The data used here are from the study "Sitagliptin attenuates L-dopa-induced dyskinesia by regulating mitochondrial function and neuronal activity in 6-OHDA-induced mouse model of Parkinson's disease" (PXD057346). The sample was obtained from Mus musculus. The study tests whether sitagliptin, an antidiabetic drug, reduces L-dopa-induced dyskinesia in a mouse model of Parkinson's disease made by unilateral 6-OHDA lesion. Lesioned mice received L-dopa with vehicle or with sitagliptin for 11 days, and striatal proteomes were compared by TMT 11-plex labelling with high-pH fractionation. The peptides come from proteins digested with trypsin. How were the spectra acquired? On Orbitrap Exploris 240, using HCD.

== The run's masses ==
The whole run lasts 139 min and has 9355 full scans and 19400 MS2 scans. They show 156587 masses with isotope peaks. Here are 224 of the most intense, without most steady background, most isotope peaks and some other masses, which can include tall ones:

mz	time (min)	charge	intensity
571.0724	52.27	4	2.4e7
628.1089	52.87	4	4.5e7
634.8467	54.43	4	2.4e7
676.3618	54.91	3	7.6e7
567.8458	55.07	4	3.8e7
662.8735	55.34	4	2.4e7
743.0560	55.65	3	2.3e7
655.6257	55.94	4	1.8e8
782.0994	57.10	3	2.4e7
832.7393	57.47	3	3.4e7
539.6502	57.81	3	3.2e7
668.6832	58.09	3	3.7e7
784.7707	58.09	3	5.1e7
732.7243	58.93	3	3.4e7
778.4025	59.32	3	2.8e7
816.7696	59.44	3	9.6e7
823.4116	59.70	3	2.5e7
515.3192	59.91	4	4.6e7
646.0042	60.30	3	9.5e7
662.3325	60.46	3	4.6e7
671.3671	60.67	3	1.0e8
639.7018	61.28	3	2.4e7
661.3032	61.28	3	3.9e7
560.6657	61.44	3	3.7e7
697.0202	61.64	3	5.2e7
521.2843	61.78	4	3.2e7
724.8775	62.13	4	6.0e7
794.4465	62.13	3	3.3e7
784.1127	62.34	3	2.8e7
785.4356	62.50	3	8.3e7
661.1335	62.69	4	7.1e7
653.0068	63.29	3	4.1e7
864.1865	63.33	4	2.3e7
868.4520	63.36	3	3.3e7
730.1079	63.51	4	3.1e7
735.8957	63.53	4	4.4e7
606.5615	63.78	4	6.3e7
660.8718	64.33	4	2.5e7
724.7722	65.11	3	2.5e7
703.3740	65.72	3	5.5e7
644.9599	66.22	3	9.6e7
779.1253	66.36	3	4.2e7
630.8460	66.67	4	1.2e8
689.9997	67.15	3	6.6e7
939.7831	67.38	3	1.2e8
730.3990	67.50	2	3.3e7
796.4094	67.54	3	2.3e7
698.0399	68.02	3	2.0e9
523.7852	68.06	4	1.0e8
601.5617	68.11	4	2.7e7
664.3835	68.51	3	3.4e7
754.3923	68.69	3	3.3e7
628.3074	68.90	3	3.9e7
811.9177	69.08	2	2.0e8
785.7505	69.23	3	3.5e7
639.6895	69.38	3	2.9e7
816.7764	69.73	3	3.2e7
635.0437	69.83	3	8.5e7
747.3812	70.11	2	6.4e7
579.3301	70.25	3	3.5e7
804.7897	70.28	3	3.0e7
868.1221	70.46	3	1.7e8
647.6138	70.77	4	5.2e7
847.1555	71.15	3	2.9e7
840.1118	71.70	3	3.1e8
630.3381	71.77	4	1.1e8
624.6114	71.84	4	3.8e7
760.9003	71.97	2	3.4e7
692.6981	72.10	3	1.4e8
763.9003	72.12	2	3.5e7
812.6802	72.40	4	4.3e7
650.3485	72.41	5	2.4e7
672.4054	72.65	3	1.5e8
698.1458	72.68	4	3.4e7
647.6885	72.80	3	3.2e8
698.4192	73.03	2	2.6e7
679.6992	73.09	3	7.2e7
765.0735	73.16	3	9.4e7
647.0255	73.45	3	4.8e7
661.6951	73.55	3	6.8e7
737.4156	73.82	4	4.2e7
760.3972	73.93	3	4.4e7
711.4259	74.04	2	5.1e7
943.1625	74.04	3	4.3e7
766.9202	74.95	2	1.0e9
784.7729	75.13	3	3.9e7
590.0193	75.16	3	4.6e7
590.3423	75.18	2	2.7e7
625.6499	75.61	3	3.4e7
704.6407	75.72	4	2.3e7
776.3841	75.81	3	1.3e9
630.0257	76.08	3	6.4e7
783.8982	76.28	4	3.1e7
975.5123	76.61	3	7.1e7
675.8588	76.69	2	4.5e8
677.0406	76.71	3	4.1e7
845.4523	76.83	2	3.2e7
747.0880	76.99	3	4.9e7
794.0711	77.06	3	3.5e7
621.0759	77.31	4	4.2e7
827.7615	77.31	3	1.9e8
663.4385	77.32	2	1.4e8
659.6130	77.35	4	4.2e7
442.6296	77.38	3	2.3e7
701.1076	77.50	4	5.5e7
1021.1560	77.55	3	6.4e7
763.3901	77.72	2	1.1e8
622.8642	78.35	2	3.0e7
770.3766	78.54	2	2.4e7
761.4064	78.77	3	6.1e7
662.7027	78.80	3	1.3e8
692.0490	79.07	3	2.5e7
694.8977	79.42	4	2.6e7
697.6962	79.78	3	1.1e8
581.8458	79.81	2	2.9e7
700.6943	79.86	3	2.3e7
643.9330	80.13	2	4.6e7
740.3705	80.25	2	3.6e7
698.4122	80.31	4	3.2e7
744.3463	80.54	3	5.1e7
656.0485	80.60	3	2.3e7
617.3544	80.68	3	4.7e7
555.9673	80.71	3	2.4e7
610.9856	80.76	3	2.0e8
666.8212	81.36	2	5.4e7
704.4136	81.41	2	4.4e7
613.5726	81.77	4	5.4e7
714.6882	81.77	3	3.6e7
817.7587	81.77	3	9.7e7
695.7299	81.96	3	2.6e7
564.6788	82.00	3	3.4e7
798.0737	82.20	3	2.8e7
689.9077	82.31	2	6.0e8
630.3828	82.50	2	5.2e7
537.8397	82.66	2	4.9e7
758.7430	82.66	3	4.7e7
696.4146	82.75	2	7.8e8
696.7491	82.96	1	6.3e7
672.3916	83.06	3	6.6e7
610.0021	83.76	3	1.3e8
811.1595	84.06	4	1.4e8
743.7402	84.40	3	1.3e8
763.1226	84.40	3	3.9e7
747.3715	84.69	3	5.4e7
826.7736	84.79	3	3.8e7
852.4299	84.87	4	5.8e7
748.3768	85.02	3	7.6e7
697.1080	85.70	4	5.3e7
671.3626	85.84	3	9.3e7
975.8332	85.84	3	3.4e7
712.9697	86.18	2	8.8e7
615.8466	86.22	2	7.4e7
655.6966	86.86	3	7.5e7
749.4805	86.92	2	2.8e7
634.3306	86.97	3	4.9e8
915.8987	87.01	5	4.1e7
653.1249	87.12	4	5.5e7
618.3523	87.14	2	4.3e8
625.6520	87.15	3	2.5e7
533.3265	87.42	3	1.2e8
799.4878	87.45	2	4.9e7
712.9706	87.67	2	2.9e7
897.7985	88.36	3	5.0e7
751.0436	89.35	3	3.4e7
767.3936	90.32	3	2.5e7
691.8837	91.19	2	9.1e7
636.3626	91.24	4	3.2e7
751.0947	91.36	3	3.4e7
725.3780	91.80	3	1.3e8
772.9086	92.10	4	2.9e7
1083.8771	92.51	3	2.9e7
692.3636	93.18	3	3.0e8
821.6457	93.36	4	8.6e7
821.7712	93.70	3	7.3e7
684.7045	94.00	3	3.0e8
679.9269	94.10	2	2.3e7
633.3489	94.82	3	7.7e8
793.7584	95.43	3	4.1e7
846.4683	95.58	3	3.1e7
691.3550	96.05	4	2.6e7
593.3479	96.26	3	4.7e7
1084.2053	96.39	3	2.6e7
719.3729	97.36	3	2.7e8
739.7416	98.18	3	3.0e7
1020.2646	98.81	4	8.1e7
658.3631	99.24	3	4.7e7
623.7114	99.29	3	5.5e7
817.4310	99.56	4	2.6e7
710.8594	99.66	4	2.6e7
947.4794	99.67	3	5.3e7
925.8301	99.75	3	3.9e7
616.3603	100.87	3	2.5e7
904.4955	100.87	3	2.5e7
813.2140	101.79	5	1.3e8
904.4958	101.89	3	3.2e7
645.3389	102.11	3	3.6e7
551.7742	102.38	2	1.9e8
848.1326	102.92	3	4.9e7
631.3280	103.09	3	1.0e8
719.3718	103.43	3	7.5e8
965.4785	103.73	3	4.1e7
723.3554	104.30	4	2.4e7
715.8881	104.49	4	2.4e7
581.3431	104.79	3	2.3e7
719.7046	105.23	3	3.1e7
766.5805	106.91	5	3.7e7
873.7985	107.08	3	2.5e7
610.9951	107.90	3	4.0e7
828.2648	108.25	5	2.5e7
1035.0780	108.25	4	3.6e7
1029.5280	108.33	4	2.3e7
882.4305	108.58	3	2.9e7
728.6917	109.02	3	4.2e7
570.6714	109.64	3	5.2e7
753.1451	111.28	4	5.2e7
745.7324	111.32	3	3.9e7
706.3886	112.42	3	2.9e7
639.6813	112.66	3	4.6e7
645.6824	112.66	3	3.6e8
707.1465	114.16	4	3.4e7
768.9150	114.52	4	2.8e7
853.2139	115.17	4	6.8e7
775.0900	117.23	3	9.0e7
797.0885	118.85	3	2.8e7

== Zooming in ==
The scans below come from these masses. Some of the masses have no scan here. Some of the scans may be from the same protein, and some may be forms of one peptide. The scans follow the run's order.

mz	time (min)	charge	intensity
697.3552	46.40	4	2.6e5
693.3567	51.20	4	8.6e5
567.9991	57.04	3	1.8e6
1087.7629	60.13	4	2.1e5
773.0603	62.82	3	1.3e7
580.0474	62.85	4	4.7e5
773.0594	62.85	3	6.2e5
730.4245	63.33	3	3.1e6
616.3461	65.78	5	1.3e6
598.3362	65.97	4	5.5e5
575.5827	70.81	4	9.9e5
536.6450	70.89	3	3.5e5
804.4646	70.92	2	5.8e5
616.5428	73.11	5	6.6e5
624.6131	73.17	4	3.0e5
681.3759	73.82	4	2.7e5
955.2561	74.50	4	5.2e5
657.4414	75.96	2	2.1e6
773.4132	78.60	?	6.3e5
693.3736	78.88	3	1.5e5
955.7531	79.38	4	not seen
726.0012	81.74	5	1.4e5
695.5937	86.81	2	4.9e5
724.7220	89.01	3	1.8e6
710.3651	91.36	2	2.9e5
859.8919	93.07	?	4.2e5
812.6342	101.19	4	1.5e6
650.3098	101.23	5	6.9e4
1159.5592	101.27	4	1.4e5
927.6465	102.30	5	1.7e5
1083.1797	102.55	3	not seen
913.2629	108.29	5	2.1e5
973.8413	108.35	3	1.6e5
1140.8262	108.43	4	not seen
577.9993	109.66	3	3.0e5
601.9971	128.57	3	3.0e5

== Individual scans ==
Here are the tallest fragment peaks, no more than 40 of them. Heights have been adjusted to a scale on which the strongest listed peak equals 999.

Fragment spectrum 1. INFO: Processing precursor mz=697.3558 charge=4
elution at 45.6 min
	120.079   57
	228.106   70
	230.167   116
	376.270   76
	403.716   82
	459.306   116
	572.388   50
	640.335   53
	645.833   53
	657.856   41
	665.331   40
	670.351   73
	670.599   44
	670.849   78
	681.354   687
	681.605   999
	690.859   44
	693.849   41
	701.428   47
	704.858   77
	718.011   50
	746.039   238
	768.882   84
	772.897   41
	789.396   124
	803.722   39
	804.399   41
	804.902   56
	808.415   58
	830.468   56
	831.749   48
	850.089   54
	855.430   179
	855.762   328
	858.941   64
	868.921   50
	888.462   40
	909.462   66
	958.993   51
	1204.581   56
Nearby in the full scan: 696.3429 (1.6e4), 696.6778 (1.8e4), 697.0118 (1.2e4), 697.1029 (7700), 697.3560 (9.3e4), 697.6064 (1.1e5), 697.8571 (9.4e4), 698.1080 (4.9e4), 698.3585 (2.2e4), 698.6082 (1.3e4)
Marked peaks: imm F (120.079), cleaved tag (230.167), y1 (376.270), b5++ (403.716), y2-CH4SO (459.306), y3-CH4SO (572.388), b10++ (640.335), parent-CH4SO++++ (681.354), parent-CH4SO++++ isotope (681.605), y4-CH4SO (701.428), b11++ (704.858), b12++ (768.882), y11-CH4SO++ (772.897), b5-NH3 (789.396), b13++ (804.399), y11++ (804.902), y5-CH4SO (830.468), b14++ (868.921), b6-NH3 (888.462)
Peptide call: (tmt)-EGSFRVTTATEQAEREEIM(ox)K(tmt) - strong

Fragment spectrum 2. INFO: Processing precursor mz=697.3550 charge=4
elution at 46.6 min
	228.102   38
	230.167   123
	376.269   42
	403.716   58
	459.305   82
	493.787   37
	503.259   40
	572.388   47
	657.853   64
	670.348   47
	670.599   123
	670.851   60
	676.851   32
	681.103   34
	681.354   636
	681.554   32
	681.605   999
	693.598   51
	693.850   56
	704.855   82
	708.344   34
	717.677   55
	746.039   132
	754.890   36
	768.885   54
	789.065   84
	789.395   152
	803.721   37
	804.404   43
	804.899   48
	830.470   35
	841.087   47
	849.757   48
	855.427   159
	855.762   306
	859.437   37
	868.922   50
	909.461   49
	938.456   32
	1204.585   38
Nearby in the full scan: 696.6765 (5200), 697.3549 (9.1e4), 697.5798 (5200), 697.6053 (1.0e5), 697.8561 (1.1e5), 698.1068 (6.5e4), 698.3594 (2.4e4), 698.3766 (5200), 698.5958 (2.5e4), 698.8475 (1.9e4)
Same precursor as scan 1. Shared peaks include scan 1's b5++, b11++, b12++, b13++, b14++, y1 and y11++.
Marked peaks: cleaved tag (230.167), y1 (376.269), b5++ (403.716), y2-CH4SO (459.305), b3 (503.259), y3-CH4SO (572.388), parent-CH4SO++++ (681.354), parent-CH4SO++++ isotope (681.605), b11++ (704.855), b17+++ (717.677), b12++ (768.885), b5-NH3 (789.395), b13++ (804.404), y11++ (804.899), y5-CH4SO (830.470), b14++ (868.922), b15-NH3++ (938.456)
Peptide call: (tmt)-EGSFRVTTATEQAEREEIM(ox)K(tmt) - strong

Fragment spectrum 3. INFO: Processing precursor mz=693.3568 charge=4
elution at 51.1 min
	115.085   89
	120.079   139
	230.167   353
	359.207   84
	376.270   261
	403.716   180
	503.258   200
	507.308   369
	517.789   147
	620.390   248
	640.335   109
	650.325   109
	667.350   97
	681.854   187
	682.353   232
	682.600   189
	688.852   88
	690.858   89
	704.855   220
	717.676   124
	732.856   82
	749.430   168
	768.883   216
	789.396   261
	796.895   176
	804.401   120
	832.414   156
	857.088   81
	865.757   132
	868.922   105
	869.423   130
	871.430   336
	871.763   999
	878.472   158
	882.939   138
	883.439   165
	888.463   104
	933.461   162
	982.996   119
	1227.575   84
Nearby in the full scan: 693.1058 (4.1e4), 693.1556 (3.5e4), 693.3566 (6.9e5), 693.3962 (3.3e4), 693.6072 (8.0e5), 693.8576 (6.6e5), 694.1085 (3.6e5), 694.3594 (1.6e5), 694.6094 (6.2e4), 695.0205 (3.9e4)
Relative to scan 2, the neutral mass is about 15.99 Da lighter. Shared peaks include scan 2's b3, b5++, b11++, b12++, b13++, b14++, b17+++ and y1. Shifted by that mass, divided by the ion's charge: scan 2's y11++ to 796.895.
Marked peaks: imm F (120.079), cleaved tag (230.167), b1 (359.207), y1 (376.270), b5++ (403.716), b3 (503.258), y2 (507.308), y6++ (517.789), y3 (620.390), b10++ (640.335), b4 (650.325), y9++ (681.854), y9++ isotope (682.353), parent-H2O++++ (688.852), b11++ (704.855), b17+++ (717.676), y4 (749.430), b12++ (768.883), b5-NH3 (789.396), y11++ (796.895), b13++ (804.401), y12++ (832.414), b14++ (868.922), b14++ isotope (869.423), y5 (878.472), y13++ (882.939), y13++ isotope (883.439), b6-NH3 (888.463), y14++ (933.461), y15++ (982.996)
Peptide call: (tmt)-EGSFRVTTATEQAEREEIMK(tmt) - very strong

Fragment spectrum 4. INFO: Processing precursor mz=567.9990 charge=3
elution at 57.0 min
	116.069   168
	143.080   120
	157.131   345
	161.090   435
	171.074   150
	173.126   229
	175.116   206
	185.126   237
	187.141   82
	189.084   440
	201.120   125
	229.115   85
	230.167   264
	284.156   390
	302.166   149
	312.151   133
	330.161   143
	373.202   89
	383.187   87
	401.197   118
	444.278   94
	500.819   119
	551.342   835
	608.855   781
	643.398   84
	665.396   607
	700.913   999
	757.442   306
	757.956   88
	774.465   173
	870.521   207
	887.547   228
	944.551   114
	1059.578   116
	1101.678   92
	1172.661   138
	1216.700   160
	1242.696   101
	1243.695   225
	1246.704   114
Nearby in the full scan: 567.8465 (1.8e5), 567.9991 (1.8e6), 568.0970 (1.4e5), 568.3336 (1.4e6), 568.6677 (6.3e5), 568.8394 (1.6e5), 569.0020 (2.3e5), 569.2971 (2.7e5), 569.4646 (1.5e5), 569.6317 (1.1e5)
Marked peaks: internal-IA-CO (157.131), a2 (161.090), b2-H2O (171.074), internal-SI-CO (173.126), y1 (175.116), internal-IA (185.126), b2 (189.084), internal-SI (201.120), internal-ID (229.115), cleaved tag (230.167), b3-H2O (284.156), b3 (302.166), internal-IDT-H2O (312.151), internal-IDT (330.161), b4 (373.202), internal-AIDT (401.197), y5++ (444.278), y6++ (500.819), y7++ (551.342), y8++ (608.855), y3-NH3 (643.398), y9++ (665.396), y10++ (700.913), y4-NH3 (757.442), y4 (774.465), y5-NH3 (870.521), y5 (887.547), y7 (1101.678), y8 (1216.700)
Peptide call: TSIAIDTIINQK(tmt)R - very strong

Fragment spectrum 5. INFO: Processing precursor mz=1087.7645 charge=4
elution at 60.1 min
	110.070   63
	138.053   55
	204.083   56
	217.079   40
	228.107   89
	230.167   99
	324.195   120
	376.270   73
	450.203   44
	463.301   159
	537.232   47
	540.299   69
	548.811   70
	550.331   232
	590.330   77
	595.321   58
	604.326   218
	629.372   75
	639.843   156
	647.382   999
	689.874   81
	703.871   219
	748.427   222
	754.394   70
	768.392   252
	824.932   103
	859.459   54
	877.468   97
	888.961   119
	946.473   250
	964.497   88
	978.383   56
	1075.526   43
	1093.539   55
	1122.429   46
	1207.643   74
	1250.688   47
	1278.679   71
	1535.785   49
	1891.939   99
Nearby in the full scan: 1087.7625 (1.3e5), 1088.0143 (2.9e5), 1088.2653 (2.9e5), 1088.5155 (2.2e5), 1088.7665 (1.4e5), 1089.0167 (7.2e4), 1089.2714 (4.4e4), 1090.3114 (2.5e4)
Marked peaks: imm H (110.070), internal-ES (217.079), cleaved tag (230.167), y4++ (324.195), y1 (376.270), internal-PSQH (450.203), y2 (463.301), internal-PSQHS (537.232), b8++ (540.299), y3 (550.331), b9-H2O++ (595.321), b9++ (604.326), y4-H2O (629.372), b10++ (639.843), y4 (647.382), b11++ (703.871), y5 (748.427), b12++ (768.392), b13++ (824.932), y6-H2O (859.459), y6 (877.468), b14++ (888.961), b15++ (946.473), y7 (964.497), y8-H2O (1075.526), y8 (1093.539), b9 (1207.643), a10 (1250.688), b10 (1278.679), b12 (1535.785), b15 (1891.939)
Peptide call: (tmt)-RVTFSATSQAQELQDPSQHSYYDSGLEESETPSSK(tmt) - strong

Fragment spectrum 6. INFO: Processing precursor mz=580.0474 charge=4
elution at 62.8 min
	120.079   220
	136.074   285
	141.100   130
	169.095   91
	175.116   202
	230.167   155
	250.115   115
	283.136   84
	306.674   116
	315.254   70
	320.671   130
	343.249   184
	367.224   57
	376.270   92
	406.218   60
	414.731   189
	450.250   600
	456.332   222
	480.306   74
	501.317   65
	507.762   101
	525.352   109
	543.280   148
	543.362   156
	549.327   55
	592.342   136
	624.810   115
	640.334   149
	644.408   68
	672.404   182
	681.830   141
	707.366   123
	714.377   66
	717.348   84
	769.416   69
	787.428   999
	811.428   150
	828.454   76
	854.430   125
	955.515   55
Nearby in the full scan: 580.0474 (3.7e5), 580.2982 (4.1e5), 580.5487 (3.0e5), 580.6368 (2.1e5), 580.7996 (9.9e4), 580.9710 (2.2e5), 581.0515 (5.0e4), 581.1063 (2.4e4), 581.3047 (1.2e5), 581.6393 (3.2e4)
Marked peaks: imm Y (136.074), internal-PA-CO (141.100), internal-PA (169.095), y1 (175.116), cleaved tag (230.167), internal-PAN (283.136), y5-H2O++ (306.674), a1 (315.254), b1 (343.249), y7-NH3++ (406.218), y7++ (414.731), y8++ (450.250), b2 (456.332), y4 (501.317), y9++ (507.762), b3-H2O (525.352), y10++ (543.280), b3 (543.362), y11++ (624.810), a4 (644.408), b4 (672.404), y12++ (681.830), y6-NH3 (714.377), y13++ (717.348), b5-H2O (769.416), b5 (787.428), y7-NH3 (811.428), y7 (828.454), b7 (955.515)
Peptide call: (tmt)-LLSEDPANYADAPTEGIRR - very strong

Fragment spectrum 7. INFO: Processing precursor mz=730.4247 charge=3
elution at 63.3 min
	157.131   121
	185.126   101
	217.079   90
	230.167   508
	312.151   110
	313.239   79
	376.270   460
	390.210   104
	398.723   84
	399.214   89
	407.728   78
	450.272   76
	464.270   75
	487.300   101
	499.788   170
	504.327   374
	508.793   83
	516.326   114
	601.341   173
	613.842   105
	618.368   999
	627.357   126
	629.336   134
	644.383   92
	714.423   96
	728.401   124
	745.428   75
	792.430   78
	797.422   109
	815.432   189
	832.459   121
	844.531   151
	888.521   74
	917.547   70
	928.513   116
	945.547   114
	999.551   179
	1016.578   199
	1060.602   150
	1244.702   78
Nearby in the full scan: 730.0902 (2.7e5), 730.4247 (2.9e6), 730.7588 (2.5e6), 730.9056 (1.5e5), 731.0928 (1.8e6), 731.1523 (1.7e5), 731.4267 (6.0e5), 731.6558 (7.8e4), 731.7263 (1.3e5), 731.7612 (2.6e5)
Marked peaks: internal-IA-CO (157.131), internal-IA (185.126), internal-DT (217.079), cleaved tag (230.167), y1 (376.270), b6-H2O++ (407.728), b7-H2O++ (464.270), y2-NH3 (487.300), b8-H2O++ (499.788), y2 (504.327), b8++ (508.793), internal-TGK(tmt) (516.326), y3-NH3 (601.341), b10-H2O++ (613.842), y3 (618.368), b4-NH3 (627.357), b4 (644.383), y4-NH3 (714.423), b5-NH3 (728.401), b5 (745.428), b6-NH3 (815.432), b6 (832.459), y5 (844.531), a7 (917.547), b7-NH3 (928.513), b7 (945.547), b8-NH3 (999.551), b8 (1016.578), y7 (1060.602)
Peptide call: QTGK(tmt)TSIAIDTIINQK(tmt) - very strong

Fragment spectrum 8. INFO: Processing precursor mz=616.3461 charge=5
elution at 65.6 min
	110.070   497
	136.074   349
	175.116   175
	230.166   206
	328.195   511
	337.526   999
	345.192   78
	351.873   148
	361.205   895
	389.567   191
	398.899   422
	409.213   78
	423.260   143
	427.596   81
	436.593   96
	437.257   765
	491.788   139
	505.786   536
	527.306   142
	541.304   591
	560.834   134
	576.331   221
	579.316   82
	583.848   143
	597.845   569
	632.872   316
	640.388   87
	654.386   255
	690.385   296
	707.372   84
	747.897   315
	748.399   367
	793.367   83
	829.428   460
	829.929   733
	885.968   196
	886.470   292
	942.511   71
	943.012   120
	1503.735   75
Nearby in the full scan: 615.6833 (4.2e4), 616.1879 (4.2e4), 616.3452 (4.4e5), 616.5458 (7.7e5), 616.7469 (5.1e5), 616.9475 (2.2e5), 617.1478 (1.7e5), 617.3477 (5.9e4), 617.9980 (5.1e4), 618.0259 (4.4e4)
Marked peaks: imm H (110.070), imm Y (136.074), y1 (175.116), cleaved tag (230.166), b5+++ (337.526), b1 (345.192), b6+++ (361.205), b7+++ (398.899), y3 (409.213), b8+++ (436.593), b4++ (437.257), b5++ (505.786), b6++ (541.304), y8++ (576.331), y5 (579.316), b7++ (597.845), y9++ (632.872), b8++ (654.386), y10++ (690.385), y6 (707.372), y11++ (747.897), y11++ isotope (748.399), y12++ (829.428), y12++ isotope (829.929), y13++ (885.968), y13++ isotope (886.470), y14++ (942.511), y14++ isotope (943.012)
Peptide call: (tmt)-DNGK(tmt)HALIIYDDLSK(tmt)QAVAYR - very strong

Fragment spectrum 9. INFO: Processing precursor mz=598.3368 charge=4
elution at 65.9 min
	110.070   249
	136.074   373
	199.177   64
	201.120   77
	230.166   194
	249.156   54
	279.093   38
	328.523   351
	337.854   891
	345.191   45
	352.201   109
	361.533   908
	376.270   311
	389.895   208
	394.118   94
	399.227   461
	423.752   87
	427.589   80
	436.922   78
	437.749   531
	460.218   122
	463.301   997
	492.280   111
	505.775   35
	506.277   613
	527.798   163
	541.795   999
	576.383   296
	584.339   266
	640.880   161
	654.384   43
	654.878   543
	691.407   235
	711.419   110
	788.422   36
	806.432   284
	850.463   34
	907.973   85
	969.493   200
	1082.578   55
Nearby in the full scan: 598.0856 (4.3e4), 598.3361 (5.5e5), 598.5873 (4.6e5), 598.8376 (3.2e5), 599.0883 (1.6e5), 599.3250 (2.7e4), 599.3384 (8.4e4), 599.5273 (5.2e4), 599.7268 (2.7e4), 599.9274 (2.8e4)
Marked peaks: imm H (110.070), imm Y (136.074), internal-LS (201.120), cleaved tag (230.166), internal-YD (279.093), b5+++ (337.854), b1 (345.191), b6+++ (361.533), y1 (376.270), internal-YDD (394.118), b7+++ (399.227), b8+++ (436.922), b4++ (437.749), b2 (460.218), y2 (463.301), b5++ (506.277), b6++ (541.795), y3 (576.383), b8++ (654.878), y4 (691.407), b9++ (711.419), y5-H2O (788.422), y5 (806.432), b11++ (850.463), b12++ (907.973), y6 (969.493), y7 (1082.578)
Peptide call: (tmt)-DN(deam)GK(tmt)HALIIYDDLSK(tmt) - very strong

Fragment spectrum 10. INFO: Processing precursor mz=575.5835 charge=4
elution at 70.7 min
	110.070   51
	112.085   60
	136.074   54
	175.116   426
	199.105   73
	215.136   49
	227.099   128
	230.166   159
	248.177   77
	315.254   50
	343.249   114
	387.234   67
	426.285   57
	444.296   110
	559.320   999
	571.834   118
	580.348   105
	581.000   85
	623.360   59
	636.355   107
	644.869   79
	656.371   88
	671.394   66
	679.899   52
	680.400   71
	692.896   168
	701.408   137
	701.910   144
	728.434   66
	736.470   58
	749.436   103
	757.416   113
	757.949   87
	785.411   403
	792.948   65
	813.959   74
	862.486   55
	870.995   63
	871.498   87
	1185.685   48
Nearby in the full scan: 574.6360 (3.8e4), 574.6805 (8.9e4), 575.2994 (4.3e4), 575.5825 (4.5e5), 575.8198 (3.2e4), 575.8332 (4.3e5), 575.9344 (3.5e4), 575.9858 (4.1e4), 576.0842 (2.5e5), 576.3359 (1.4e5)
Marked peaks: imm R-NH3 (112.085), imm Y (136.074), y1 (175.116), internal-PE-CO (199.105), internal-PE (227.099), cleaved tag (230.166), a1 (315.254), b1 (343.249), y9+++ (387.234), b2-H2O (426.285), b2 (444.296), b3 (559.320), y9-NH3++ (571.834), y9++ (580.348), y14+++ (581.000), y10-NH3++ (636.355), y10++ (644.869), b4 (656.371), y11-NH3++ (692.896), y11++ (701.408), y11++ isotope (701.910), y6-NH3 (736.470), y12-NH3++ (749.436), a5 (757.416), y12++ (757.949), b5 (785.411), y13-NH3++ (813.959), y14-NH3++ (862.486), y14++ (870.995), y14++ isotope (871.498)
Peptide call: (tmt)-ITDPEILESRYPVILRR - very strong

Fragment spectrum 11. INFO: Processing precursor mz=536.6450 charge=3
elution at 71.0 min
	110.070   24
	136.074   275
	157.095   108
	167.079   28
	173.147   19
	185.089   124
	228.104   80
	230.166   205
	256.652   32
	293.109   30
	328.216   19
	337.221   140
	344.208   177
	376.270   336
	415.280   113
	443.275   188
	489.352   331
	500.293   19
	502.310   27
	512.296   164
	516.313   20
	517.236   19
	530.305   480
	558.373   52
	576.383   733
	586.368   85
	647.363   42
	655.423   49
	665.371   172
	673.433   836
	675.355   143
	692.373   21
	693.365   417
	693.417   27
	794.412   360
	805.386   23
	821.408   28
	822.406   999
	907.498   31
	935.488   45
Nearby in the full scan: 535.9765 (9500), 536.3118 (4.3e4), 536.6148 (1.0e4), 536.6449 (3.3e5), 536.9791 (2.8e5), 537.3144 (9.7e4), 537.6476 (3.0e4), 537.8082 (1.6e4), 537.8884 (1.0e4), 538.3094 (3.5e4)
Marked peaks: imm Y (136.074), internal-PS-CO (157.095), internal-PS-H2O (167.079), internal-PS (185.089), cleaved tag (230.166), internal-YE (293.109), y4-H2O++ (328.216), y4++ (337.221), b1 (344.208), y1 (376.270), a2 (415.280), b2 (443.275), y2 (489.352), a3 (502.310), b3-H2O (512.296), b3 (530.305), y3-H2O (558.373), y3 (576.383), y4-H2O (655.423), a4 (665.371), y4 (673.433), b4-H2O (675.355), b4 (693.365), a5 (794.412), b5-NH3 (805.386), b5 (822.406), a6 (907.498), b6 (935.488)
Peptide call: (tmt)-NVSYEIPSLK(tmt) - very strong

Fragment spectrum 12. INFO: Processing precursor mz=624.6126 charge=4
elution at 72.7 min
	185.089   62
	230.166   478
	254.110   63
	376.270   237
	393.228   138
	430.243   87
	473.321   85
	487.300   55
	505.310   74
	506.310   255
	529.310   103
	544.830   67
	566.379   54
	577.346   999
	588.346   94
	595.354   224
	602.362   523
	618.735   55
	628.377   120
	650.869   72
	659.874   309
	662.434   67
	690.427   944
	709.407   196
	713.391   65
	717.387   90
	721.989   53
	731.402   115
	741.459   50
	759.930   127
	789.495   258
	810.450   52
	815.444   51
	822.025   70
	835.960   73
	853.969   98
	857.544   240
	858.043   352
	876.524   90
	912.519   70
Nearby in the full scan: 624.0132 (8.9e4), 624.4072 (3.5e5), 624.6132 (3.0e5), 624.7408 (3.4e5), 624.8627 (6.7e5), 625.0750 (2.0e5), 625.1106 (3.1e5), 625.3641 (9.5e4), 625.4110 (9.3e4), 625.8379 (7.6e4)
Marked peaks: cleaved tag (230.166), y1 (376.270), b1 (393.228), y2-H2O (487.300), y2 (505.310), b2 (506.310), y5++ (544.830), b3 (577.346), internal-ETK(tmt) (588.346), y6++ (595.354), y3 (602.362), y7-H2O++ (650.869), y7++ (659.874), a4 (662.434), b4 (690.427), y8++ (709.407), y4-H2O (713.391), internal-ETK(tmt)E (717.387), y4 (731.402), y9++ (759.930), b5 (789.495), y10++ (810.450), y11++ (853.969), b6 (876.524)
Peptide call: (tmt)-YIAIVSTTVETK(tmt)EPEK(tmt) - very strong
Looks chimeric with: (tmt)-AEVVLGNIIK(tmt)K(tmt), charge 3, m/z 624.41; its peaks: b2 (430.243), b3 (529.310), b4 (628.377), b5 (741.459), b7 (912.519)

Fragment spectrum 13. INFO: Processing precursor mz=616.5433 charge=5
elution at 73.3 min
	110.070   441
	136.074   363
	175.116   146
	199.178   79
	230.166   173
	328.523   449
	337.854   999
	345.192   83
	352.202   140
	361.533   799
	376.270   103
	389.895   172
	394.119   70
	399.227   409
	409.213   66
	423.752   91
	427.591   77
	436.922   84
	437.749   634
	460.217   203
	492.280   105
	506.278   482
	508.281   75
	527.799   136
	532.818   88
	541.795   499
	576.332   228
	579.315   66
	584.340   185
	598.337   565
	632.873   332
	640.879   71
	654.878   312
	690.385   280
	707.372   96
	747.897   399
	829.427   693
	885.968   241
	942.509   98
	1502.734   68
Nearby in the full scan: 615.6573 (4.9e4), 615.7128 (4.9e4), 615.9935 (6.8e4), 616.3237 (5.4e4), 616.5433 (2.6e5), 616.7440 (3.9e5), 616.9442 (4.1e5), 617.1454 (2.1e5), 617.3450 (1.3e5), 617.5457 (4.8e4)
Against scan 8, this peptide measures about 0.99 Da heavier. The peaks in common include scan 8's y6, y8++, y9++, y10++, y11++, y12++, y13++ and y14++. Shifted by that mass, divided by the ion's charge: scan 8's b4++ to 437.749, b5++ to 506.278, b5+++ to 337.854, b6++ to 541.795, b6+++ to 361.533.
Marked peaks: imm H (110.070), imm Y (136.074), y1 (175.116), cleaved tag (230.166), b5+++ (337.854), b1 (345.192), b6+++ (361.533), internal-YDD (394.119), b7+++ (399.227), y3 (409.213), b8+++ (436.922), b4++ (437.749), b2 (460.217), b5++ (506.278), y4 (508.281), y7++ (532.818), b6++ (541.795), y8++ (576.332), y5 (579.315), b7++ (598.337), y9++ (632.873), b8++ (654.878), y10++ (690.385), y6 (707.372), y11++ (747.897), y12++ (829.427), y13++ (885.968), y14++ (942.509)
Peptide call: (tmt)-DN(deam)GK(tmt)HALIIYDDLSK(tmt)QAVAYR - very strong

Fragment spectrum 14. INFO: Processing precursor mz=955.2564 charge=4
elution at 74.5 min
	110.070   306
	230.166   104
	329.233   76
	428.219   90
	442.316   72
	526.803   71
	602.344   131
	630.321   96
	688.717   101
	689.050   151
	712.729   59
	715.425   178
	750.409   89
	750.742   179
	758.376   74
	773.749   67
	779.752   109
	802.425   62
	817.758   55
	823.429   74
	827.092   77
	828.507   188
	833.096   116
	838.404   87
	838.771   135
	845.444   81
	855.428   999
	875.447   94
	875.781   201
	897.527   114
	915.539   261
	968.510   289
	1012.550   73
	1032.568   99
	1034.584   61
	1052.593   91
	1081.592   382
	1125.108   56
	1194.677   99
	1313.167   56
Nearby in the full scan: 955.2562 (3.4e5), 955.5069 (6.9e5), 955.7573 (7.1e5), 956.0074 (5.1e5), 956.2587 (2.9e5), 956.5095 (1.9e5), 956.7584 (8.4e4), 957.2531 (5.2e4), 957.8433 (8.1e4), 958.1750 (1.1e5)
Marked peaks: imm H (110.070), cleaved tag (230.166), b1 (329.233), y7++ (428.219), b2 (442.316), b7++ (526.803), b3 (602.344), y5 (630.321), b14+++ (688.717), b14+++ isotope (689.050), b4 (715.425), b16+++ (750.409), b16+++ isotope (750.742), y6 (758.376), b5 (828.507), y7-NH3 (838.404), y7 (855.428), b19+++ (875.447), b19+++ isotope (875.781), b6-H2O (897.527), b6 (915.539), y8 (968.510), b14++ (1032.568), b7-H2O (1034.584), b7 (1052.593), y9 (1081.592), b16++ (1125.108), y10 (1194.677)
Peptide call: (tmt)-VIC(cam)ILSHPIK(tmt)NTNDANSC(cam)QIIIPQNQVNR - very strong

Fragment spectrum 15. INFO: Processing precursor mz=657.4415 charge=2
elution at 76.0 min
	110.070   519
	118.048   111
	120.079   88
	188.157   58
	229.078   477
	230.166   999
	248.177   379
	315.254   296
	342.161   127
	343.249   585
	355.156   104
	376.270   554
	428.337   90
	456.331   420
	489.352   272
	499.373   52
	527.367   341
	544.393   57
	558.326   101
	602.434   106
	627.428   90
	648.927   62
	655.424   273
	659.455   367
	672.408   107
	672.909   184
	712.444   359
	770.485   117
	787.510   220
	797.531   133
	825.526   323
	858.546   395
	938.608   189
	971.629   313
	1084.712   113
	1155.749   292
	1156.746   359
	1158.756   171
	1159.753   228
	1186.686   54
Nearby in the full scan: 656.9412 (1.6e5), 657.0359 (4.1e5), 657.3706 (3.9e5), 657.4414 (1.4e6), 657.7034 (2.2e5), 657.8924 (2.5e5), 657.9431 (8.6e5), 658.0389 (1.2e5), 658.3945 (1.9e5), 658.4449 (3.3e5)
Marked peaks: cleaved tag (230.166), a1 (315.254), b1 (343.249), y1 (376.270), a2 (428.337), b2 (456.331), y2 (489.352), a3 (499.373), b3 (527.367), y3 (602.434), a4 (627.428), parent-NH3++ (648.927), b4 (655.424), y4 (659.455), b5 (712.444), y5-NH3 (770.485), y5 (787.510), a6 (797.531), b6 (825.526), y6 (858.546), b7 (938.608), y7 (971.629)
Peptide call: (tmt)-LLAQGLIK(tmt) - strong; or (tmt)-IIAQGLLK(tmt) - very weak
These differ only by I and L, which have the same mass.

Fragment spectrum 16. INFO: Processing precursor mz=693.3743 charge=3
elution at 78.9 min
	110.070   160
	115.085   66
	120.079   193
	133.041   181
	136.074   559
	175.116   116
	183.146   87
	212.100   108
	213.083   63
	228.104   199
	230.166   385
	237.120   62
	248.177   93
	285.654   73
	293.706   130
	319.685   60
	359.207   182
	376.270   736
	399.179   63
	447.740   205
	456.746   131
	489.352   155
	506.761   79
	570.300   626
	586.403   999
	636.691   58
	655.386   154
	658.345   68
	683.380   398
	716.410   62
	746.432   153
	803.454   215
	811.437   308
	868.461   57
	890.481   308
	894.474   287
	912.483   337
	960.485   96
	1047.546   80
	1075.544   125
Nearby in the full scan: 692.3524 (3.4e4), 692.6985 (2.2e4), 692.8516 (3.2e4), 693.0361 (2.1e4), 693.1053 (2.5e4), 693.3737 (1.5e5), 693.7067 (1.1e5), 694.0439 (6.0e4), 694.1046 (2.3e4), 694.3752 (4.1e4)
Marked peaks: imm C(cam) (133.041), imm Y (136.074), internal-PN (212.100), cleaved tag (230.166), y3++ (293.706), b1 (359.207), y1 (376.270), y2 (489.352), b3 (570.300), y3 (586.403), a4 (655.386), b4 (683.380), y4 (746.432), y5 (803.454), b5 (811.437), y6 (890.481), b6-H2O (894.474), b6 (912.483), a7 (1047.546), b7 (1075.544)
Peptide call: (tmt)-EPNIQTYLSGC(cam)PIK(tmt) - very strong

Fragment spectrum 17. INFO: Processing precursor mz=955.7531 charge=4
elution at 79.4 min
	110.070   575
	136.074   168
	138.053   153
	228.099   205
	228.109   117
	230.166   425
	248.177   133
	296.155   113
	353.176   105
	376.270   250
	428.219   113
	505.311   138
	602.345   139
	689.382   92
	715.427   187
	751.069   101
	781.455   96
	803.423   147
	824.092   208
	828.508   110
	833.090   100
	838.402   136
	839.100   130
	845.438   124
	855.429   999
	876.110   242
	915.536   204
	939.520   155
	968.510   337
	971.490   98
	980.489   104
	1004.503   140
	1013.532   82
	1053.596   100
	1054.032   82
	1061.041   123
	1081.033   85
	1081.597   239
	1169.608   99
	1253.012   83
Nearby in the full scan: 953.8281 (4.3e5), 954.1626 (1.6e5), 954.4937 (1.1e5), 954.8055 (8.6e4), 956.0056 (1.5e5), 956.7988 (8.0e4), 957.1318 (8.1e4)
Marked peaks: imm H (110.070), cleaved tag (230.166), y7++ (428.219), b3 (602.345), b4 (715.427), b5 (828.508), b18+++ (833.090), y7-NH3 (838.402), y7 (855.429), b6 (915.536), y8 (968.510), y9 (1081.597)
Peptide call: (tmt)-VIC(cam)ILSHPIK(tmt)NTN(deam)DANSC(cam)QIIIPQNQVNR picked at isotope +1 - very weak; or (tmt)-VIC(cam)ILSHPIK(tmt)N(deam)TNDANSC(cam)QIIIPQNQVNR picked at isotope +1 - very weak; or (tmt)-VIC(cam)ILSHPIK(tmt)N(deam)TN(deam)DANSC(cam)QIIIPQNQVNR - very weak; or (tmt)-VIC(cam)ILSHPIK(tmt)NTN(deam)DAN(deam)SC(cam)QIIIPQNQVNR - very weak

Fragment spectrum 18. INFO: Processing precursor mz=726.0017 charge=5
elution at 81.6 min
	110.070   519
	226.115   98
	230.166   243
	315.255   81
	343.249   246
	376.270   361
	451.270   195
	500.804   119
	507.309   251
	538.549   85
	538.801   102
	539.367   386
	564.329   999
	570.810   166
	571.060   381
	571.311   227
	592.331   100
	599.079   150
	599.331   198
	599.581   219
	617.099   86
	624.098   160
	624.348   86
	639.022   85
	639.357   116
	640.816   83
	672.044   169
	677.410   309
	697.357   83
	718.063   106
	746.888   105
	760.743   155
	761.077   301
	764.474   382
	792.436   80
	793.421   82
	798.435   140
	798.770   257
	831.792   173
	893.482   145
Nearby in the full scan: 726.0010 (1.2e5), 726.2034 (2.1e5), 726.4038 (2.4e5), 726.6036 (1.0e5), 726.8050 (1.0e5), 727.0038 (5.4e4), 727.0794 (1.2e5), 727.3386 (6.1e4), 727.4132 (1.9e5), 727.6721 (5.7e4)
Marked peaks: imm H (110.070), internal-PQ (226.115), cleaved tag (230.166), a1 (315.255), b1 (343.249), y1 (376.270), b6++ (451.270), b7++ (500.804), y2 (507.309), b3 (539.367), y3 (564.329), y13+++ (571.311), b13+++ (639.022), b13+++ isotope (639.357), b14+++ (672.044), y4 (677.410), b16+++ (760.743), b16+++ isotope (761.077), b5 (764.474), b17+++ (798.435), b17+++ isotope (798.770), y6 (893.482)
Peptide call: (tmt)-IPVPQHVAQDQDK(tmt)VHELVLQSELGMK(tmt) - very strong

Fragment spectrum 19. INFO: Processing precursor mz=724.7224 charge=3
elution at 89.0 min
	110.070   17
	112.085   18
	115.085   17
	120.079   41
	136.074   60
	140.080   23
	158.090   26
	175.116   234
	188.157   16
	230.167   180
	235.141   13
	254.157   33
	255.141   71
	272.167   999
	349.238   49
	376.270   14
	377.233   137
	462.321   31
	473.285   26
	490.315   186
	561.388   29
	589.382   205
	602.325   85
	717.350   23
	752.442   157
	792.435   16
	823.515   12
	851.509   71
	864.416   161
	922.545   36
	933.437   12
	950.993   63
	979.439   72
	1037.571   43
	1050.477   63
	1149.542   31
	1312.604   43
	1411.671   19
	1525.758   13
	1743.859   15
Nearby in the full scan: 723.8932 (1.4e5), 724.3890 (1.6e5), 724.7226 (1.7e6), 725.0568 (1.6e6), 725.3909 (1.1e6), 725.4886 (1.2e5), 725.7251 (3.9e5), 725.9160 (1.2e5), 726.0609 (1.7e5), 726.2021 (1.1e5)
Marked peaks: imm R-NH3 (112.085), imm F (120.079), imm Y (136.074), y1-NH3 (158.090), y1 (175.116), cleaved tag (230.167), y2-H2O (254.157), y2-NH3 (255.141), y2 (272.167), a1 (349.238), b1 (377.233), a2 (462.321), internal-K(tmt)D (473.285), b2 (490.315), a3 (561.388), b3 (589.382), internal-DEK(tmt) (602.325), internal-DEK(tmt)D (717.350), b4 (752.442), a5 (823.515), b5 (851.509), b6 (922.545), b12++ (950.993), b7 (1037.571), b10-NH3 (1411.671)
Peptide call: (tmt)-FLVYVAN(deam)FDEK(tmt)DPR - very strong

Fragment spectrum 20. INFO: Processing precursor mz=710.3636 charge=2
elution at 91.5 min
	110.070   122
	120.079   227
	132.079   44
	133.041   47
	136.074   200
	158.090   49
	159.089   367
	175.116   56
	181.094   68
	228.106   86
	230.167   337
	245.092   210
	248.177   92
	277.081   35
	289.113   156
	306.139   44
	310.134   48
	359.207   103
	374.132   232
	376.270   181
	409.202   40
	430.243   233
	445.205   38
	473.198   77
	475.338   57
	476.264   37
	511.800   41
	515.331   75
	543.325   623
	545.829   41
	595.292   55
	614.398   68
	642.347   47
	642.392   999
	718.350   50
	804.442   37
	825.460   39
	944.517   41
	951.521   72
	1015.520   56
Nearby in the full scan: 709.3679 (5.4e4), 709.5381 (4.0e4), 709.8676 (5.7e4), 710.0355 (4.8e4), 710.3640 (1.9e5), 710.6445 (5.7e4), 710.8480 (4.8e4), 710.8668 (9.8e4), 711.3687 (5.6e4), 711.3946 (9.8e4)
Marked peaks: imm W (159.089), cleaved tag (230.167), internal-PM(ox) (245.092), internal-M(ox)E (277.081), y2 (306.139), b1 (359.207), internal-PM(ox)E (374.132), b2 (430.243), internal-VPM(ox)E (473.198), a3 (515.331), b3 (543.325), a4 (614.398), b4 (642.392), b7-CH4SO (951.521), b7 (1015.520)
Peptide call: (tmt)-EAIVPM(ox)EVWT - very strong

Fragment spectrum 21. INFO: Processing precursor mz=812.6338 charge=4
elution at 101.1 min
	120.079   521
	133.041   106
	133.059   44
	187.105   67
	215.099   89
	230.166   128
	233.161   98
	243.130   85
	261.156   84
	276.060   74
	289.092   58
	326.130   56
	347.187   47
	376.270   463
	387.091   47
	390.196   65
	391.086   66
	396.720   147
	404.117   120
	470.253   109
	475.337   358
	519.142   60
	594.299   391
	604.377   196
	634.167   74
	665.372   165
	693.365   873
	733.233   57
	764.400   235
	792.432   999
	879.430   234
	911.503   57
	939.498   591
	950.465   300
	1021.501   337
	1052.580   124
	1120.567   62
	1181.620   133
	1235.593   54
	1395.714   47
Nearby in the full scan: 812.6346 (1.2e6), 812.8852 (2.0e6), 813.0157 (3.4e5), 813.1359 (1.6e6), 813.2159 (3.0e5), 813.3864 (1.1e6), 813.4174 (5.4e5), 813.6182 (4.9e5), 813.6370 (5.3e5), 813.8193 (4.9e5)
Marked peaks: imm F (120.079), imm C(cam) (133.041), internal-VD-CO (187.105), internal-VD (215.099), cleaved tag (230.166), internal-FL-CO (233.161), internal-LE (243.130), internal-FL (261.156), internal-DC(cam) (276.060), internal-C(cam)Q (289.092), y1 (376.270), internal-FLE (390.196), internal-DDC(cam) (391.086), internal-DC(cam)Q (404.117), y2 (475.337), internal-DDC(cam)Q (519.142), b3 (594.299), y3 (604.377), a4 (665.372), b4 (693.365), y4 (764.400), b5 (792.432), y5 (879.430), a6 (911.503), b6 (939.498), y6 (950.465), y7 (1021.501), b7 (1052.580), y8 (1120.567), b8 (1181.620), y9 (1235.593), b10 (1395.714)
Peptide call: (tmt)-YSNVVFLEVDVDDC(cam)QDVAADC(cam)EVK(tmt) - very strong

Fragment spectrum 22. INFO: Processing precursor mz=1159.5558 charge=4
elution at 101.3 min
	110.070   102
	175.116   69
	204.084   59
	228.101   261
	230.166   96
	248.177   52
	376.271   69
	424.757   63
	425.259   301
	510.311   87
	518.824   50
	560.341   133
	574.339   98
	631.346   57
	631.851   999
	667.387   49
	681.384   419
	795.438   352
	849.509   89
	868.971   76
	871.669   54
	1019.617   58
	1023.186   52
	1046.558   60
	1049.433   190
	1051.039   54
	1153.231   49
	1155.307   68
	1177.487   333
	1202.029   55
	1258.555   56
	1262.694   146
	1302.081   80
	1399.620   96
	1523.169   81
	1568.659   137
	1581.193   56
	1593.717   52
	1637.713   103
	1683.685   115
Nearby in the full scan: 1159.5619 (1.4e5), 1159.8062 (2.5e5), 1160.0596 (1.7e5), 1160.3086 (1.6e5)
Marked peaks: imm H (110.070), y1 (175.116), cleaved tag (230.166), b3++ (425.259), b5++ (510.311), b6++ (574.339), b7++ (631.851), b8++ (681.384), b10++ (795.438), b3 (849.509), b11++ (868.971), b5 (1019.617), y8 (1049.433), b15-H2O++ (1051.039), y9 (1177.487), y19++ (1202.029), y20++ (1258.555), b7 (1262.694), y21++ (1302.081), y25++ (1523.169), y12 (1568.659), y13 (1683.685)
Peptide call: (tmt)-K(tmt)FDLGQDVIDFTGHSLALYRTDDYLDQPC(cam)C(cam)ETINR picked at isotope +1 - strong

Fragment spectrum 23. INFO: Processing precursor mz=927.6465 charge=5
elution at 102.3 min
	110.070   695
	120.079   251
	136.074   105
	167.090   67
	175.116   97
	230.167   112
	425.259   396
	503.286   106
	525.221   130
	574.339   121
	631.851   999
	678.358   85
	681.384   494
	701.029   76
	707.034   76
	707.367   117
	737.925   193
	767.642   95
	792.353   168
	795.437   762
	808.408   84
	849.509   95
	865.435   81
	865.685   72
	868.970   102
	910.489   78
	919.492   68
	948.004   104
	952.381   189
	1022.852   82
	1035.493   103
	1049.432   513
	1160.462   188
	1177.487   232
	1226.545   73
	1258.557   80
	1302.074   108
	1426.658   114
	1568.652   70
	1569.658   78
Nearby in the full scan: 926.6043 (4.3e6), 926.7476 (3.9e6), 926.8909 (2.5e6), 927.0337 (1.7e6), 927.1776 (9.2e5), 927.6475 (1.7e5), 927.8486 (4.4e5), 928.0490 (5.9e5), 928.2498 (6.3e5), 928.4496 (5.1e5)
Marked peaks: imm H (110.070), imm F (120.079), imm Y (136.074), y1 (175.116), cleaved tag (230.167), b3++ (425.259), y4 (503.286), y8++ (525.221), b6++ (574.339), b7++ (631.851), b8++ (681.384), b15+++ (707.034), b15+++ isotope (707.367), b9++ (737.925), y6 (792.353), b10++ (795.437), b3 (849.509), b11++ (868.970), b12-H2O++ (910.489), b12++ (919.492), b13++ (948.004), y7 (952.381), b23+++ (1022.852), y8 (1049.432), y9-NH3 (1160.462), y9 (1177.487), y20++ (1258.557), y21++ (1302.074), y12 (1568.652), y12 isotope (1569.658)
Peptide call: (tmt)-K(tmt)FDLGQDVIDFTGHSLALYRTDDYLDQPC(cam)C(cam)ETINR - very strong

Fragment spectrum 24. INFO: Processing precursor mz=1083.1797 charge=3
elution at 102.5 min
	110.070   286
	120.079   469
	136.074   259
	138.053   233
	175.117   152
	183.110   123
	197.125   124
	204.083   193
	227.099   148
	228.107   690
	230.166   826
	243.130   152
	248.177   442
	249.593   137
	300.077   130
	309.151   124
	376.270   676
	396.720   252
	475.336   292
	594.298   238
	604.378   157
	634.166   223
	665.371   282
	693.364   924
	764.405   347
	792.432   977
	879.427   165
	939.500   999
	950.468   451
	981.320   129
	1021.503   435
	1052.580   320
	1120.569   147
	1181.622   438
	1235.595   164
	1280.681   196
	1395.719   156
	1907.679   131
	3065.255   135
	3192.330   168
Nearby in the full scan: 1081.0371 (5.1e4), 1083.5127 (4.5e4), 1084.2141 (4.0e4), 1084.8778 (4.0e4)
Same neutral mass as scan 21, in a different charge state. The peaks in common include scan 21's y2, y3, y4, y5, y6, y7, y8 and y9.
Marked peaks: imm F (120.079), imm Y (136.074), cleaved tag (230.166), internal-LE (243.130), y1 (376.270), y2 (475.336), b3 (594.298), y3 (604.378), a4 (665.371), b4 (693.364), y4 (764.405), b5 (792.432), y5 (879.427), b6 (939.500), y6 (950.468), y7 (1021.503), b7 (1052.580), y8 (1120.569), b8 (1181.622), y9 (1235.595), b9 (1280.681), b10 (1395.719)
Peptide call: (tmt)-YSNVVFLEVDVDDC(cam)QDVAADC(cam)EVK(tmt) - very strong

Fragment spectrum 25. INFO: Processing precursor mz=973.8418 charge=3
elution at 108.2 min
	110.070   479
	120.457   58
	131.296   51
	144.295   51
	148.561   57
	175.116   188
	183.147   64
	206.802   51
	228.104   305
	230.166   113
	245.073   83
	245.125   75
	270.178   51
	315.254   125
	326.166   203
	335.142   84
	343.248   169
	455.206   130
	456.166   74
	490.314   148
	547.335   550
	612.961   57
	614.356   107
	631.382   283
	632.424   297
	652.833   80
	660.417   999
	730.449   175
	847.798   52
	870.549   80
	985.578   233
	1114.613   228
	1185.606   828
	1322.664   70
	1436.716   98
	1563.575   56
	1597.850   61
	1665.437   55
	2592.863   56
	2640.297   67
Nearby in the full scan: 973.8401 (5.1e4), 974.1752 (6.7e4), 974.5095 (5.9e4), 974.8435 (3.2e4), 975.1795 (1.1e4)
Marked peaks: imm H (110.070), y1 (175.116), cleaved tag (230.166), internal-DE (245.073), internal-PF (245.125), a1 (315.254), internal-PLD (326.166), b1 (343.248), internal-PLDE (455.206), internal-PDNE (456.166), b2 (490.314), b3 (547.335), y5-NH3 (614.356), y5 (631.382), a4 (632.424), y11-H2O++ (652.833), b4 (660.417), y6 (730.449), b6 (870.549), b7 (985.578), b8 (1114.613), y10 (1185.606), y11 (1322.664), y13 (1436.716), b13 (1597.850)
Peptide call: (tmt)-IFGIPLDELQQGGHPDNEVPFIVR - very strong

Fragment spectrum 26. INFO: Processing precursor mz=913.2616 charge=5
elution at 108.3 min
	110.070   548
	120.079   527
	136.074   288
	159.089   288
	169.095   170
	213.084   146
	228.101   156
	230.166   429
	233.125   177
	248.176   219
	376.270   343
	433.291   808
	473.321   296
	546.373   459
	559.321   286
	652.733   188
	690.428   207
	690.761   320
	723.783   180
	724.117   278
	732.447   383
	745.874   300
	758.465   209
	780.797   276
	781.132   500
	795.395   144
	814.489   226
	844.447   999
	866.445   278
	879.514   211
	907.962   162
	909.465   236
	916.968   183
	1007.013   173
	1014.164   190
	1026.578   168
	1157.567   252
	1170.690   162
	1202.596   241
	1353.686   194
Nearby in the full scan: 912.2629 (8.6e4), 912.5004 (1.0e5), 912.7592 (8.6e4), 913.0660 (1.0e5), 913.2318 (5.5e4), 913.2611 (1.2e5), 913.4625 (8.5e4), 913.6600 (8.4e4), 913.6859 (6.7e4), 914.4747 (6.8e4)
Marked peaks: imm H (110.070), imm F (120.079), imm W (159.089), internal-PA (169.095), internal-DP (213.084), cleaved tag (230.166), y1 (376.270), y2 (433.291), y3 (546.373), b3 (559.321), y4 (732.447), b12++ (745.874), b6 (844.447), b14++ (866.445), y5 (879.514), b15-H2O++ (907.962), y13++ (909.465), b15++ (916.968), b17-H2O++ (1007.013), y6 (1026.578), b9 (1157.567), b11 (1353.686)
Peptide call: (tmt)-LTDLGDPSEPVHLQTPTLGSDPAATPDLSHNQFFWLGK(tmt) picked at isotope +2 - strong

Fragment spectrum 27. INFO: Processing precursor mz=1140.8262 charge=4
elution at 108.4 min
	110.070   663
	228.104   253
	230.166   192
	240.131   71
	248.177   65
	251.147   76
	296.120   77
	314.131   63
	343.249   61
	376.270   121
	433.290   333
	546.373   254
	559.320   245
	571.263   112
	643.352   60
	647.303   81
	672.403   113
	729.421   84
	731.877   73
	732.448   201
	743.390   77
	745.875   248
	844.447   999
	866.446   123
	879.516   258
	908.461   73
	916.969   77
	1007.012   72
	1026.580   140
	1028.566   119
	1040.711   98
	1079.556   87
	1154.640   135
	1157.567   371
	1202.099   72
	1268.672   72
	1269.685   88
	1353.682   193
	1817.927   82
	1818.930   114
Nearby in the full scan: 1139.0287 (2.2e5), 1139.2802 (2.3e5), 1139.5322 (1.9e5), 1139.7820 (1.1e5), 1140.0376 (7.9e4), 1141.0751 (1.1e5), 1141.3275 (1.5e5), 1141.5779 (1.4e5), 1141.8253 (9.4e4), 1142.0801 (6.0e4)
Marked peaks: imm H (110.070), cleaved tag (230.166), internal-PAA (240.131), internal-HL (251.147), internal-PSE-H2O (296.120), internal-PSE (314.131), b1 (343.249), y1 (376.270), y2 (433.290), y3 (546.373), b3 (559.320), internal-PTLGSD (571.263), internal-PSEPVH (647.303), b4 (672.403), b5 (729.421), y4 (732.448), b12++ (745.875), b6 (844.447), b14++ (866.446), y5 (879.516), b15-NH3++ (908.461), b15++ (916.969), b17-H2O++ (1007.012), y6 (1026.580), y17++ (1079.556), y7 (1154.640), b9 (1157.567), b21++ (1202.099), y8 (1268.672), y8 isotope (1269.685), b11 (1353.682), y13 (1817.927), y13 isotope (1818.930)
Peptide call: (tmt)-LTDLGDPSEPVHLQTPTLGSDPAATPDLSHNQFFWLGK(tmt) - very strong

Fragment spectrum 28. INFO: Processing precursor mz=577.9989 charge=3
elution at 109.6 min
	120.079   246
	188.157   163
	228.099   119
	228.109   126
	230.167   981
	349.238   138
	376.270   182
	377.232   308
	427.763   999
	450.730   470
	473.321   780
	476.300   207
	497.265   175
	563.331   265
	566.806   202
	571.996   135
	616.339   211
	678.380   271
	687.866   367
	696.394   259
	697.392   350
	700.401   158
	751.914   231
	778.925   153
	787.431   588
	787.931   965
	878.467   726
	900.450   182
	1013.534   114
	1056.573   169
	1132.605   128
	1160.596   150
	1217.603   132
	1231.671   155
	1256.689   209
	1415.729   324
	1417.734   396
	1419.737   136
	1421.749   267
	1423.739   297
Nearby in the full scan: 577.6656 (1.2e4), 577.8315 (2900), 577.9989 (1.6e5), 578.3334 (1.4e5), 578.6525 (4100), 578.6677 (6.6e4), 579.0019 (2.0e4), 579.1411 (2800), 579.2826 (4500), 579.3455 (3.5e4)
Marked peaks: imm F (120.079), cleaved tag (230.167), a1 (349.238), y1 (376.270), b1 (377.232), y2 (473.321), b2 (476.300), b3 (563.331), parent-H2O+++ (571.996), y10++ (678.380), b6 (900.450), b7 (1013.534), y7 (1056.573), a8 (1132.605), b8 (1160.596), y9 (1256.689)
Peptide call: (tmt)-FVSISDLFVPK(tmt) + a sodium ion in place of a proton (+21.982 Da) (site open) - strong

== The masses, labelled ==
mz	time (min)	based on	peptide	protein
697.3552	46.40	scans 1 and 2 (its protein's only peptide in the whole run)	(tmt)-EGSFRVTTATEQAEREEIM(ox)K(tmt)	Numb (rests on one peptide)
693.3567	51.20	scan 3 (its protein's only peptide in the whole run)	(tmt)-EGSFRVTTATEQAEREEIMK(tmt)	Numb (rests on one peptide)
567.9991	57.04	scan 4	TSIAIDTIINQK(tmt)R	Atp5f1a
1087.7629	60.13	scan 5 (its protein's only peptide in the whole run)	(tmt)-RVTFSATSQAQELQDPSQHSYYDSGLEESETPSSK(tmt)	Pcdh1 (rests on one peptide)
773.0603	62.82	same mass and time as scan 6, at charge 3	(tmt)-LLSEDPANYADAPTEGIRR	Oplah
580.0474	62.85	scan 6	(tmt)-LLSEDPANYADAPTEGIRR	Oplah
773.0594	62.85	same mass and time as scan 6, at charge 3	(tmt)-LLSEDPANYADAPTEGIRR	Oplah
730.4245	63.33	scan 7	QTGK(tmt)TSIAIDTIINQK(tmt)	Atp5f1a
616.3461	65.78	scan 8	(tmt)-DNGK(tmt)HALIIYDDLSK(tmt)QAVAYR	Atp5f1a
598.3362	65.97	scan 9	(tmt)-DN(deam)GK(tmt)HALIIYDDLSK(tmt)	Atp5f1a
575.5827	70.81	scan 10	(tmt)-ITDPEILESRYPVILRR	Oplah
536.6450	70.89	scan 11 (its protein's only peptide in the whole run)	(tmt)-NVSYEIPSLK(tmt)	Cdk5rap3 (rests on one peptide)
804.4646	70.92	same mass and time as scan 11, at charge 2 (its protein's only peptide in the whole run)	(tmt)-NVSYEIPSLK(tmt)	Cdk5rap3 (rests on one peptide)
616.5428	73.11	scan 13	(tmt)-DN(deam)GK(tmt)HALIIYDDLSK(tmt)QAVAYR	Atp5f1a
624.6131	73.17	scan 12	(tmt)-YIAIVSTTVETK(tmt)EPEK(tmt)	Gdi2
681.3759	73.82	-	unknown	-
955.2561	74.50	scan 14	(tmt)-VIC(cam)ILSHPIK(tmt)NTNDANSC(cam)QIIIPQNQVNR	Gdi2
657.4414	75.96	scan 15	(tmt)-LLAQGLIK(tmt)	Lars2 (or a close relative)
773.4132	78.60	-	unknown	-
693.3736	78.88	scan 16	(tmt)-EPNIQTYLSGC(cam)PIK(tmt)	Pld1
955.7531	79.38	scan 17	(tmt)-VIC(cam)ILSHPIK(tmt)NTN(deam)DANSC(cam)QIIIPQNQVNR picked at isotope +1 (only a guess)	Gdi2, if the peptide is right
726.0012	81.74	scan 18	(tmt)-IPVPQHVAQDQDK(tmt)VHELVLQSELGMK(tmt)	Lars2
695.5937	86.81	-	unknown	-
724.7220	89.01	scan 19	(tmt)-FLVYVAN(deam)FDEK(tmt)DPR	Gdi2
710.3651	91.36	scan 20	(tmt)-EAIVPM(ox)EVWT	Pld1
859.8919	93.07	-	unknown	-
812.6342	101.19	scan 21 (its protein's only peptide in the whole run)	(tmt)-YSNVVFLEVDVDDC(cam)QDVAADC(cam)EVK(tmt)	Txn (rests on one peptide)
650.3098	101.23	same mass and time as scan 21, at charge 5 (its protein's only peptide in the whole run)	(tmt)-YSNVVFLEVDVDDC(cam)QDVAADC(cam)EVK(tmt)	Txn (rests on one peptide)
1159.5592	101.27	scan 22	(tmt)-K(tmt)FDLGQDVIDFTGHSLALYRTDDYLDQPC(cam)C(cam)ETINR picked at isotope +1	Gdi2
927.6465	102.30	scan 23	(tmt)-K(tmt)FDLGQDVIDFTGHSLALYRTDDYLDQPC(cam)C(cam)ETINR	Gdi2
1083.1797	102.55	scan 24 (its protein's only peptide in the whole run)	(tmt)-YSNVVFLEVDVDDC(cam)QDVAADC(cam)EVK(tmt)	Txn (rests on one peptide)
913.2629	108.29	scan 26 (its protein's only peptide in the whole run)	(tmt)-LTDLGDPSEPVHLQTPTLGSDPAATPDLSHNQFFWLGK(tmt) picked at isotope +2	Pld2 (rests on one peptide)
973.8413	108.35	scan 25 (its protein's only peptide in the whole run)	(tmt)-IFGIPLDELQQGGHPDNEVPFIVR	Fam13b (rests on one peptide)
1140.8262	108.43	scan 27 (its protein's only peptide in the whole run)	(tmt)-LTDLGDPSEPVHLQTPTLGSDPAATPDLSHNQFFWLGK(tmt)	Pld2 (rests on one peptide)
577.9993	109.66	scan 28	(tmt)-FVSISDLFVPK(tmt) with a sodium ion in place of a proton (+21.982 Da); the site is not settled	Gdi2
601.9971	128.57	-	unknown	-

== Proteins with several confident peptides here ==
- Scans 4, 7, 8, 9 and 13: 4 peptides of ATP synthase F(1) complex subunit alpha, mitochondrial (Atp5f1a, Q03265). These scans cover residues 215-231 and 302-322 of its 553 residues.
- Scans 6 and 10: 2 peptides of 5-oxoprolinase (Oplah, Q8K010). These scans cover residues 35-53 and 1145-1161 of its 1288 residues.
- Scans 12, 14, 19, 22, 23 and 28: 5 peptides of Rab GDP dissociation inhibitor beta (Gdi2, Q61598). These scans cover residues 143-156, 174-208, 300-328, 349-364 and 380-390 of its 445 residues. Scan 17 may belong here too.
- Scans 15 and 18: 2 peptides of Probable leucine--tRNA ligase, mitochondrial (Lars2, Q8VDC0). These scans cover residues 592-599 and 852-877 of its 902 residues. 1 of the peptides could also come from a close relative.
- Scans 16 and 20: 2 peptides of Phospholipase D1 (Pld1, Q9Z280). These scans cover residues 69-82 and 1065-1074 of its 1074 residues.